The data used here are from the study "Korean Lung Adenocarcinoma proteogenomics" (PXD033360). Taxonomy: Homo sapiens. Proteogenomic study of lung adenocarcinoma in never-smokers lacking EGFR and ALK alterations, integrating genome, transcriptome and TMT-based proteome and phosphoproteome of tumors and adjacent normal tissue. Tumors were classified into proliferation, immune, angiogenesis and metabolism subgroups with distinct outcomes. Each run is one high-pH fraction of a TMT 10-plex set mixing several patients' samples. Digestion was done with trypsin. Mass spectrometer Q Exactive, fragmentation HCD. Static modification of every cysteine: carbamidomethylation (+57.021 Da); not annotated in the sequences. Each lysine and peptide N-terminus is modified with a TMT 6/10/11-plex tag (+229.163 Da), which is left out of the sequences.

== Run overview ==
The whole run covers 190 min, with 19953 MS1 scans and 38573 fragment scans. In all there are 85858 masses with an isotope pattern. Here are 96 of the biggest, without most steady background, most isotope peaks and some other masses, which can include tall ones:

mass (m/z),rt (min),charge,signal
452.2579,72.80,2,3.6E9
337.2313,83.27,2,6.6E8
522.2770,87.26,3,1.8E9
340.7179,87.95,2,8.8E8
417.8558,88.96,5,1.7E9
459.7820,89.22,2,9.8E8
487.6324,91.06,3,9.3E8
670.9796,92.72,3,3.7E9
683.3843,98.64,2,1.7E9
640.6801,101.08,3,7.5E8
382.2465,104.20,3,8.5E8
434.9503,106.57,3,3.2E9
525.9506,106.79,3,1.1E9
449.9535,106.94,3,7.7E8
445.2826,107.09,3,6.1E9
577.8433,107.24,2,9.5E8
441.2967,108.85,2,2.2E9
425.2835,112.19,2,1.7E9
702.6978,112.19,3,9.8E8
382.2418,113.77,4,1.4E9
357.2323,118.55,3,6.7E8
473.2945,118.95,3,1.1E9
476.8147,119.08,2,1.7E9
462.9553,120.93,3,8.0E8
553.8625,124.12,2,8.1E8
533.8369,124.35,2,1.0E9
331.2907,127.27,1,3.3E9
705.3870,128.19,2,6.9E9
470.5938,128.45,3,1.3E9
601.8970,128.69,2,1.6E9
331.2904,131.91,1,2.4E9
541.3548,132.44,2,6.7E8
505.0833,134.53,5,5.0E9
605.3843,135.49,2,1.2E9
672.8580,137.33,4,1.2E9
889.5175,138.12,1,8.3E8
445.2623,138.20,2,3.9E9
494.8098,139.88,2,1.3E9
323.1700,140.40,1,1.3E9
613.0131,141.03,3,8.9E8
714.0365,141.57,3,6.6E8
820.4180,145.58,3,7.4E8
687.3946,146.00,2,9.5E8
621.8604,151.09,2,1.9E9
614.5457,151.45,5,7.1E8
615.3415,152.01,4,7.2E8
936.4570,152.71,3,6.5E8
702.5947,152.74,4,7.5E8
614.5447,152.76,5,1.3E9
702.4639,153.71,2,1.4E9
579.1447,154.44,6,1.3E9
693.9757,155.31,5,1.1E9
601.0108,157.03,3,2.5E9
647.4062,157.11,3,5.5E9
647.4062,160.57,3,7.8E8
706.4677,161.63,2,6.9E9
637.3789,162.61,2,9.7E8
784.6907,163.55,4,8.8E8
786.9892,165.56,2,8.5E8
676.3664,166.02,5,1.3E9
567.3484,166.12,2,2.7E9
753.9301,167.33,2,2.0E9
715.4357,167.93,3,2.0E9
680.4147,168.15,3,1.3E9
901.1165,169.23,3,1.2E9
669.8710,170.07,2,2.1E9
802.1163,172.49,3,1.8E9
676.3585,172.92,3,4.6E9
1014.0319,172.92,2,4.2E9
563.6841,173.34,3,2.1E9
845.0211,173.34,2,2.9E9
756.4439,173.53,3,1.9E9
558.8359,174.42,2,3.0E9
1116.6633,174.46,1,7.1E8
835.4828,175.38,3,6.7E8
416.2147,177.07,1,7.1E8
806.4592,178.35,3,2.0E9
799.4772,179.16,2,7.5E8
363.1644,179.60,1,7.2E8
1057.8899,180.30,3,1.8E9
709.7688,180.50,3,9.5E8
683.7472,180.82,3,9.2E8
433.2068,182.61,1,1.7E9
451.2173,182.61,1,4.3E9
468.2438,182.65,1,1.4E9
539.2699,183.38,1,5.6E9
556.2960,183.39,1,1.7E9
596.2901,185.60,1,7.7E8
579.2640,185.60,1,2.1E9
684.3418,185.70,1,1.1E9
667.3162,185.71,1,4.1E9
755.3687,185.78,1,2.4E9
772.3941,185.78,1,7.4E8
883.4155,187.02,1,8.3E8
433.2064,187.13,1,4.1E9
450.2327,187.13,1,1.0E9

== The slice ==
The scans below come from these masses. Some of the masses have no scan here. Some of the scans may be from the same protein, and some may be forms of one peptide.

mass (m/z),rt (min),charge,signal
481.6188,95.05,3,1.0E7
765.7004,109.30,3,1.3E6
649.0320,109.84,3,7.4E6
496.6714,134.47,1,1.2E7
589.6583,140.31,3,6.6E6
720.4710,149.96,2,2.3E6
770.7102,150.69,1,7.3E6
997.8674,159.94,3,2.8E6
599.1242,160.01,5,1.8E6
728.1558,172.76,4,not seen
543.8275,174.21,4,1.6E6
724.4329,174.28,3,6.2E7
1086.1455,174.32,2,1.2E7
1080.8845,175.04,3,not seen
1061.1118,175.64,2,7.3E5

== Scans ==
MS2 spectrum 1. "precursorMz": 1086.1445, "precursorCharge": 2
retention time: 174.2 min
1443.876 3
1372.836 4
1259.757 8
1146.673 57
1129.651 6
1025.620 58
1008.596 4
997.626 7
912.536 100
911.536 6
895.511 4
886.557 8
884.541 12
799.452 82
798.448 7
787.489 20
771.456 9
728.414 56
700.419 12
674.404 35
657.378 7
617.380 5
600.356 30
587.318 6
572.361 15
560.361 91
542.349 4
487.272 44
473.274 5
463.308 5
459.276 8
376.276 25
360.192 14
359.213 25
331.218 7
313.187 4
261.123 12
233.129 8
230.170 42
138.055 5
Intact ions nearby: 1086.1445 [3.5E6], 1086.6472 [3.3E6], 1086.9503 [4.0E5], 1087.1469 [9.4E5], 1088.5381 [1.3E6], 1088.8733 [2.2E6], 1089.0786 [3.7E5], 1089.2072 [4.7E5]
Labelled peaks: {"376.28": "y1 +K", "463.31": "y2 +S", "560.36": "y3 +P", "674.40": "y4 +N", "787.49": "y5 +L", "886.56": "y6 +V", "1146.67": "y8 +PY", "1259.76": "y9 +I", "1372.84": "y10 +L", "1443.88": "y11 +A", "359.21": "b1 +E", "487.27": "b2 +Q", "600.36": "b3 +L", "728.41": "b4 +Q", "799.45": "b5 +A", "912.54": "b6 +L", "1025.62": "b7 +I", "542.35": "y3-H2O", "657.38": "y4-NH3", "1129.65": "y8-NH3", "895.51": "b6-NH3", "1008.60": "b7-NH3", "331.22": "a1", "459.28": "a2", "572.36": "a3", "700.42": "a4", "771.46": "a5", "884.54": "a6", "997.63": "a7", "233.13": "int(PY-CO)", "261.12": "int(PY)", "313.19": "int(LQA)", "360.19": "int(PYV)", "473.27": "int(IPYV)", "587.32": "int(PYVLN)", "230.17": "tag ion"}
Shortlist:
1. EQLQALIPYVLNPSK, probability 99%
Protein: Atlastin-3 (ATL3, Q6DD88)

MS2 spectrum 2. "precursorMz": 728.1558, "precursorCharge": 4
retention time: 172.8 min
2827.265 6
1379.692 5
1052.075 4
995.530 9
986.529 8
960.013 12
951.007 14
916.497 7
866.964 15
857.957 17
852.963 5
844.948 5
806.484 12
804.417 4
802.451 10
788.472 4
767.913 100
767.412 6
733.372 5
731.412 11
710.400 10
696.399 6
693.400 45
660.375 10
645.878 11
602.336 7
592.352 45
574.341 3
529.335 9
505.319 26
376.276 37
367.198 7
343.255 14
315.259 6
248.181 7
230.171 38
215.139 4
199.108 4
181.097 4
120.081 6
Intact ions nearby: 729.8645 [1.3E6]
Labelled peaks: {"376.28": "y1 +K", "505.32": "y2 +E", "592.35": "y3 +S", "693.40": "y4 +T", "806.48": "y5 +L", "343.26": "b1 +L", "529.34": "b2 +W", "660.38": "b3 +M", "731.41": "b4 +A", "802.45": "b5 +A", "645.88": "b7(2+) +MK", "710.40": "b8(2+) +E", "767.91": "b9(2+) +D", "866.96": "b11(2+) +PT", "916.50": "b12(2+) +V", "960.01": "b13(2+) +S", "995.53": "b14(2+) +A", "1052.08": "b15(2+) +L", "574.34": "y3-H2O", "788.47": "y5-H2O", "857.96": "b11-H2O(2+)", "951.01": "b13-H2O(2+)", "986.53": "b14-H2O(2+)", "315.26": "a1", "181.10": "int(PT-H2O)", "199.11": "int(PT)", "215.14": "int(LT)", "602.34": "int(KED)", "733.37": "int(MKED)", "230.17": "tag ion"}
Shortlist:
1. LWMAAMKEDPTVSALLTSEK picked at isotope +1, probability 99%
Protein: Glutathione S-transferase omega-1 (GSTO1, P78417)

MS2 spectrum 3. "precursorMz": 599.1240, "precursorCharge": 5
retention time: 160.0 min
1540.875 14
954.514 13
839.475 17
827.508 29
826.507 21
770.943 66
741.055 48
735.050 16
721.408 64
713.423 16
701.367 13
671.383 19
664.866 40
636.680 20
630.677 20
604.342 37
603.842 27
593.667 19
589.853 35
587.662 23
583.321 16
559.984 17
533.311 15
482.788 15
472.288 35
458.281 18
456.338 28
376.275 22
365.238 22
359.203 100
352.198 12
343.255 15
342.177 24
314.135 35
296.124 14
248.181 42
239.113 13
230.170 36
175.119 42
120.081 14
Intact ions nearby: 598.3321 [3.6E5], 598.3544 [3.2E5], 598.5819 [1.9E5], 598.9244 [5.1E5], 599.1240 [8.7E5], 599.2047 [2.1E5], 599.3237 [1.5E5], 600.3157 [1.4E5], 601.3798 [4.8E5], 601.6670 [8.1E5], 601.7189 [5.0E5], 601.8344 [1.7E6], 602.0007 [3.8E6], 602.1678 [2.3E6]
Labelled peaks: {"175.12": "y1 +R", "359.20": "y3 +PS", "472.29": "y4 +L", "671.38": "y6 +AQ", "343.26": "b1 +L", "458.28": "b2 +D", "664.87": "b9(2+)", "721.41": "b10(2+) +L", "1540.88": "b11 +V", "770.94": "b11(2+)", "839.48": "b12(2+) +H", "559.98": "b12(3+)", "593.67": "b13(3+) +T", "954.51": "b14(2+) +E", "636.68": "b14(3+)", "741.06": "b17(3+) +PTD", "342.18": "y3-NH3", "583.32": "y5-NH3", "239.11": "int(HT)", "296.12": "int(PTD-H2O)", "314.14": "int(PTD)", "230.17": "tag ion"}
Shortlist:
1. LDLERETIELVHTEPTDVAQLPSR picked at isotope +1, probability 99%
Protein: Twinfilin-2 (TWF2, Q6IBS0)

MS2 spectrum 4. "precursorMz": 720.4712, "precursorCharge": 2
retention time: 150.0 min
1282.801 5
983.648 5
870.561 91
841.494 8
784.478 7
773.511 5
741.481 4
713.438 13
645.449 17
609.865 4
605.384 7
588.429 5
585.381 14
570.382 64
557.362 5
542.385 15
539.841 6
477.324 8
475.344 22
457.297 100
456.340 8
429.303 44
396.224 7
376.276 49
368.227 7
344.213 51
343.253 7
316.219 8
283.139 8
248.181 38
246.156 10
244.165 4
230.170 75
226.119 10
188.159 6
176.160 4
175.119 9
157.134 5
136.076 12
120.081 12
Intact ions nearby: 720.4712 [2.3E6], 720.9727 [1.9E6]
Labelled peaks: {"376.28": "y1 +K", "475.34": "y2 +V", "588.43": "y3 +I", "645.45": "y4 +G", "773.51": "y5 +Q", "870.56": "y6 +P", "983.65": "y7 +I", "344.21": "b1 +N", "457.30": "b2 +L", "570.38": "b3 +I", "316.22": "a1", "429.30": "a2", "542.39": "a3", "226.12": "int(PQ)", "283.14": "int(PQG)", "396.22": "int(IPQG)", "230.17": "tag ion"}
Shortlist:
1. NLIPQGIVK, probability 99%
Protein: Tumor suppressor candidate 2 (TUSC2, O75896)

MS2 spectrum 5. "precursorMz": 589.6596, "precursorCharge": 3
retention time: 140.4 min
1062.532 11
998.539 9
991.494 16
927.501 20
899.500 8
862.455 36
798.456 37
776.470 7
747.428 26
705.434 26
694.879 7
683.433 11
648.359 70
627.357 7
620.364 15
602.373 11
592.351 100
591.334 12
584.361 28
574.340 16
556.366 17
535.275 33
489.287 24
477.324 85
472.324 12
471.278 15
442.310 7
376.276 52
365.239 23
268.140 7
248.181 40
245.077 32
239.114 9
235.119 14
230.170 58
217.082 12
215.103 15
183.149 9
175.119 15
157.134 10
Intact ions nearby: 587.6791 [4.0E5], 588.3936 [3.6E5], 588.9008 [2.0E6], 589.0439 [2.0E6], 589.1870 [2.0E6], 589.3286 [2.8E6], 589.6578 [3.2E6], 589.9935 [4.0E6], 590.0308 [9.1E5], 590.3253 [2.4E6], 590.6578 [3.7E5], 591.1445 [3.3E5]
Labelled peaks: {"376.28": "y1 +K", "477.32": "y2 +T", "592.35": "y3 +D", "705.43": "y4 +I", "776.47": "y5 +A", "535.28": "b3 +M(+15.99)TG", "648.36": "b4 +L", "747.43": "b5 +V", "862.46": "b6 +D", "991.49": "b7 +E", "1062.53": "b8 +A", "574.34": "y3-H2O", "471.28": "b3-CH4SO", "584.36": "b4-CH4SO", "683.43": "b5-CH4SO", "798.46": "b6-CH4SO", "927.50": "b7-CH4SO", "998.54": "b8-CH4SO", "620.36": "a4", "215.10": "int(VD)", "217.08": "int(DT)", "245.08": "int(DE)", "230.17": "tag ion"}
Shortlist:
1. M(+15.99)TGLVDEAIDTK, probability 99%
Protein: Vinculin (VCL, P18206)

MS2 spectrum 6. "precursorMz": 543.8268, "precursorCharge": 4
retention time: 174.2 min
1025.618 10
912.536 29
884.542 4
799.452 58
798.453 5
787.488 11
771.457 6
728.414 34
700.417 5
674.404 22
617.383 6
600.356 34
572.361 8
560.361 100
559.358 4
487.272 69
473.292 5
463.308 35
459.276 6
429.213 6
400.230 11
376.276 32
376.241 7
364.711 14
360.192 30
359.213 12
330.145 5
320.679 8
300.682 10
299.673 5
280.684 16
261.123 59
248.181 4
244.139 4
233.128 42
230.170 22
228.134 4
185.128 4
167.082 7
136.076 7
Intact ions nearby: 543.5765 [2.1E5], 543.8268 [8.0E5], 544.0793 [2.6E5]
Labelled peaks: {"376.28": "y1 +K", "463.31": "y2 +S", "560.36": "y3 +P", "280.68": "y3(2+)", "674.40": "y4 +N", "787.49": "y5 +L", "359.21": "b1 +E", "487.27": "b2 +Q", "600.36": "b3 +L", "728.41": "b4 +Q", "799.45": "b5 +A", "912.54": "b6 +L", "1025.62": "b7 +I", "459.28": "a2", "572.36": "a3", "700.42": "a4", "771.46": "a5", "884.54": "a6", "185.13": "int(AL)", "228.13": "int(LN)", "233.13": "int(PY-CO)", "261.12": "int(PY)", "360.19": "int(PYV)", "136.08": "Y immonium", "230.17": "tag ion"}
Shortlist:
1. EQLQALIPYVLNPSK picked at isotope +1, probability 99%
Protein: Atlastin-3 (ATL3, Q6DD88)

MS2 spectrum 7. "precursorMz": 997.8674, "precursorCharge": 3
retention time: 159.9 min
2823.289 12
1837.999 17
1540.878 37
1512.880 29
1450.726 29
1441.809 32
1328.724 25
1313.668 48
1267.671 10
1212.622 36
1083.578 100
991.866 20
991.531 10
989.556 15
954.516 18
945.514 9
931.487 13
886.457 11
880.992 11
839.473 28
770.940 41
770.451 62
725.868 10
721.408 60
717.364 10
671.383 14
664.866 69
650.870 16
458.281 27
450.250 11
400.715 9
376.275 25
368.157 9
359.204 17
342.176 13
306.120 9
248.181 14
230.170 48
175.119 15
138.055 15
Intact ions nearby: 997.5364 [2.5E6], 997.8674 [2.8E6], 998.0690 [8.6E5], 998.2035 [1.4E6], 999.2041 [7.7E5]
Labelled peaks: {"175.12": "y1 +R", "359.20": "y3 +PS", "671.38": "y6 +AQL", "770.45": "y7 +V", "1083.58": "y10 +PTD", "1212.62": "y11 +E", "1313.67": "y12 +T", "1450.73": "y13 +H", "725.87": "y13(2+)", "458.28": "b2 +LD", "1328.72": "b9", "664.87": "b9(2+)", "1441.81": "b10 +L", "721.41": "b10(2+)", "1540.88": "b11 +V", "770.94": "b11(2+)", "839.47": "b12(2+) +H", "954.52": "b14(2+) +TE", "342.18": "y3-NH3", "880.99": "b13-H2O(2+)", "945.51": "b14-H2O(2+)", "1512.88": "a11", "991.53": "parent-H2O(3+)", "991.87": "parent-NH3(3+)", "368.16": "int(HTE)", "230.17": "tag ion"}
Shortlist:
1. LDLERETIELVHTEPTDVAQLPSR picked at isotope +1, probability 90%
Protein: Twinfilin-2 (TWF2, Q6IBS0)

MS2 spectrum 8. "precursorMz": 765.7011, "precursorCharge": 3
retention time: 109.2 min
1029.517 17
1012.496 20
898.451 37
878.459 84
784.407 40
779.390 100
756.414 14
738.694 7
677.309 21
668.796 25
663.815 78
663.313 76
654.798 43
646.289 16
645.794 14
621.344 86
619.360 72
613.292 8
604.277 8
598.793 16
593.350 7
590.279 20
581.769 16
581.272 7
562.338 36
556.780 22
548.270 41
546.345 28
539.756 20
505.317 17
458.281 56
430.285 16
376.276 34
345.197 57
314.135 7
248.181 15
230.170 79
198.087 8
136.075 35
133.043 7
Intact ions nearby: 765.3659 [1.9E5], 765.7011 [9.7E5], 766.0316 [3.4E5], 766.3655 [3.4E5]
Labelled peaks: {"376.28": "y1 +K", "505.32": "y2 +E", "562.34": "y3 +G", "619.36": "y4 +G", "779.39": "y5 +C", "878.46": "y6 +V", "345.20": "b1 +D", "458.28": "b2 +I", "621.34": "b3 +Y", "784.41": "b4 +Y", "898.45": "b5 +N", "1012.50": "b6 +N", "430.29": "a2", "593.35": "a3", "756.41": "a4", "133.04": "C(cam) immonium", "136.08": "Y immonium", "230.17": "tag ion"}
Shortlist:
1. DIYYNNM(+15.99)EEVCGGEK, probability 90%
Protein: Atlastin-3 (ATL3, Q6DD88)

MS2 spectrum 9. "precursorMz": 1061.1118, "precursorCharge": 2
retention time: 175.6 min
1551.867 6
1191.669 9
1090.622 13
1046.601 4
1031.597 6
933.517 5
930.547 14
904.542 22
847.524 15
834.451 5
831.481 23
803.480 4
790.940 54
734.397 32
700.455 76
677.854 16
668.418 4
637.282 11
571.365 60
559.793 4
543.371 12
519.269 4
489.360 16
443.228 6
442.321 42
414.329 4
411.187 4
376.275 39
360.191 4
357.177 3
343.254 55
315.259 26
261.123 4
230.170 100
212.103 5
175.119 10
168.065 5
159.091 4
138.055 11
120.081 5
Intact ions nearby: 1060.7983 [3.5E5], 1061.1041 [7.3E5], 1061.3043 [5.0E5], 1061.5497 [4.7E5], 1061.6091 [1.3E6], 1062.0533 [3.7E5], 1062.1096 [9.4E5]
Labelled peaks: {"376.28": "y1 +K", "489.36": "y2 +L", "700.46": "y4 +PN", "847.52": "y5 +F", "904.54": "y6 +G", "1090.62": "y7 +W", "1191.67": "y8 +T", "343.25": "b1 +I", "442.32": "b2 +V", "571.37": "b3 +E", "668.42": "b4 +P", "831.48": "b5 +Y", "930.55": "b6 +V", "1031.60": "b7 +T", "315.26": "a1", "414.33": "a2", "543.37": "a3", "803.48": "a5", "212.10": "int(PN)", "261.12": "int(PY)", "360.19": "int(PYV)", "120.08": "F immonium", "159.09": "W immonium", "230.17": "tag ion"}
Shortlist:
1. IVEPYVTWGFPNLK, probability 99%
Protein: Ribosomal protein uL30-like (RPL7L1, Q6DKI1)

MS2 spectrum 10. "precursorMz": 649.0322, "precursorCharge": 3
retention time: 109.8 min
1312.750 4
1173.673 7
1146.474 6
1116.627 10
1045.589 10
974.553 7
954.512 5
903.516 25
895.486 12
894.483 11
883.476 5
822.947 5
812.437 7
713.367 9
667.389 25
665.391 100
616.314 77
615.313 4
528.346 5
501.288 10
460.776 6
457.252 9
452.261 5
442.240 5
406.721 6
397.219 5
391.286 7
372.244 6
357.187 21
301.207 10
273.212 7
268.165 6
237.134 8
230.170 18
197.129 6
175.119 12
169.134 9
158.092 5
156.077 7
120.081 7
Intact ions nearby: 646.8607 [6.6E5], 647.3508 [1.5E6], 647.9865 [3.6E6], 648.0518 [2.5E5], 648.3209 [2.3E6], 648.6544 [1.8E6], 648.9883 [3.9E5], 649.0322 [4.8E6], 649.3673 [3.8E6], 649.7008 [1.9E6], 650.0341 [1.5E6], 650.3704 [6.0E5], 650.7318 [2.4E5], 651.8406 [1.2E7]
Labelled peaks: {"175.12": "y1 +R", "457.25": "y5", "667.39": "y7 +PL", "460.78": "y9(2+) +PR", "665.39": "y14(2+)", "822.95": "y17(2+) +AED", "301.21": "b1 +A", "372.24": "b2 +A", "501.29": "b3 +E", "616.31": "b4 +D", "713.37": "b5 +P", "812.44": "b6 +V", "883.48": "b7 +A", "954.51": "b8 +A", "158.09": "y1-NH3", "903.52": "y9-NH3", "452.26": "y9-NH3(2+)", "974.55": "y10-NH3", "1045.59": "y11-NH3", "1116.63": "y12-NH3", "1312.75": "y14-NH3", "273.21": "a1", "169.13": "int(PV-CO)", "197.13": "int(PV)", "268.17": "int(PVA)", "230.17": "tag ion"}
Shortlist:
1. AAEDPVAAAPRPLPAGGR, probability 99%
Protein: Alpha-L-iduronidase (IDUA, P35475)

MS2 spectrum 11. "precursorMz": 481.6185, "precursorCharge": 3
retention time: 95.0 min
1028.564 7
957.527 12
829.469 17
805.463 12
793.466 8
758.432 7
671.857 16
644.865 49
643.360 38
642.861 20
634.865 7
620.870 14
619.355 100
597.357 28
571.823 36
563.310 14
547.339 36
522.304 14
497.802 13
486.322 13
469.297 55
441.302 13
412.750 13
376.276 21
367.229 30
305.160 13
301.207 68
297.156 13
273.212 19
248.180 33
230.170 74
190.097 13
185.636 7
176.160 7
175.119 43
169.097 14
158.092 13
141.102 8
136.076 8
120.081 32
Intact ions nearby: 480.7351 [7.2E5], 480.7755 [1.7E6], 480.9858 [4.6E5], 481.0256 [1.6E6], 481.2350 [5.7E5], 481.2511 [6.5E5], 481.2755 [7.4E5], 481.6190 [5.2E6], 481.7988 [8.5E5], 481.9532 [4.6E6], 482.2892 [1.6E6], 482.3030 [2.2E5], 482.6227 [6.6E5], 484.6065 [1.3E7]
Labelled peaks: {"175.12": "y1 +R", "522.30": "y4 +TVF", "619.36": "y5 +P", "571.82": "y10(2+)", "301.21": "b1 +A", "469.30": "b3 +PA", "597.36": "b4 +Q", "412.75": "b6(2+) +AR", "634.87": "b10(2+)", "158.09": "y1-NH3", "305.16": "y2-NH3", "758.43": "y6-NH3", "829.47": "y7-NH3", "957.53": "y8-NH3", "1028.56": "y9-NH3", "563.31": "y10-NH3(2+)", "273.21": "a1", "441.30": "a3", "141.10": "int(PA-CO)", "169.10": "int(PA)", "297.16": "int(PAQ)", "120.08": "F immonium", "230.17": "tag ion"}
Shortlist:
1. APAQARPTVFR, probability 99%
Protein: 5'-AMP-activated protein kinase subunit beta-1 (PRKAB1, Q9Y478)

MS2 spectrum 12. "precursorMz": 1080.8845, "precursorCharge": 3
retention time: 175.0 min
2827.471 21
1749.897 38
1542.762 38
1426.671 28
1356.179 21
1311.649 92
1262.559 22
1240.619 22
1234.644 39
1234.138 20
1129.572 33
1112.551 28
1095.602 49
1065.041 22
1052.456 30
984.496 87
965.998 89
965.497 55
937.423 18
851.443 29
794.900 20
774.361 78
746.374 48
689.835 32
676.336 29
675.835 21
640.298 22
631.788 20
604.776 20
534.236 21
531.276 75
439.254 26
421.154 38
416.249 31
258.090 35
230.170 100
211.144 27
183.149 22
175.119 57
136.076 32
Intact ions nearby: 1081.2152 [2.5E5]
Labelled peaks: {"175.12": "y1 +R", "984.50": "y7", "1112.55": "y8 +Q", "1240.62": "y9 +Q", "1311.65": "y10 +A", "1426.67": "y11 +D", "1749.90": "y14 +PLL", "1234.14": "y20(2+)", "416.25": "b1 +W", "531.28": "b2 +D", "774.36": "b4 +QD", "937.42": "b5 +Y", "1052.46": "b6 +D", "604.78": "b7(2+) +R", "640.30": "b8(2+) +A", "689.84": "b9(2+) +V", "746.37": "b10(2+) +L", "794.90": "b11(2+) +P", "851.44": "b12(2+) +L", "965.50": "b14(2+) +LD", "1065.04": "b16(2+) +AQ", "1262.56": "b8-NH3", "631.79": "b8-NH3(2+)", "183.15": "int(LP-CO)", "211.14": "int(LP)", "258.09": "int(PC)", "421.15": "int(PCY)", "439.25": "int(PLLD)", "534.24": "int(PCYL)", "136.08": "Y immonium", "230.17": "tag ion", "966.00": "b14(2+) 13C", "1234.64": "y20(2+) 13C"}
Shortlist:
1. WDQDYDRAVLPLLDAQQPCYLLYR, probability 99%
Protein: Twinfilin-2 (TWF2, Q6IBS0)

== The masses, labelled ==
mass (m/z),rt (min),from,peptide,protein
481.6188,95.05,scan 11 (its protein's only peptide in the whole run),APAQARPTVFR,PRKAB1 (rests on one peptide)
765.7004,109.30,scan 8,DIYYNNM(+15.99)EEVCGGEK,ATL3
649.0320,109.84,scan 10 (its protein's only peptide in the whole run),AAEDPVAAAPRPLPAGGR,IDUA (rests on one peptide)
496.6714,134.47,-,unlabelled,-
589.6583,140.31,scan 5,M(+15.99)TGLVDEAIDTK,VCL
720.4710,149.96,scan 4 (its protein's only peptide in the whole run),NLIPQGIVK,TUSC2 (rests on one peptide)
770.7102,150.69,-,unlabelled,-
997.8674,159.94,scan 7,LDLERETIELVHTEPTDVAQLPSR picked at isotope +1,TWF2
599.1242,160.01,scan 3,LDLERETIELVHTEPTDVAQLPSR picked at isotope +1,TWF2
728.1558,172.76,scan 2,LWMAAMKEDPTVSALLTSEK picked at isotope +1,GSTO1
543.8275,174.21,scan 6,EQLQALIPYVLNPSK picked at isotope +1,ATL3
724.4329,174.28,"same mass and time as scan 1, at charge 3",EQLQALIPYVLNPSK,ATL3
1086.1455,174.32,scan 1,EQLQALIPYVLNPSK,ATL3
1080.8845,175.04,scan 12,WDQDYDRAVLPLLDAQQPCYLLYR,TWF2
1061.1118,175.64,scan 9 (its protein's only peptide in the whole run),IVEPYVTWGFPNLK,RPL7L1 (rests on one peptide)

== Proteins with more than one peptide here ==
- Scans 1, 6 and 8: 2 peptides of Atlastin-3 (ATL3, Q6DD88). These scans cover residues 291-305 and 361-375 of its 541 residues.
- Scans 3, 7 and 12: 2 peptides of Twinfilin-2 (TWF2, Q6IBS0). These scans cover residues 49-72 and 205-228 of its 349 residues.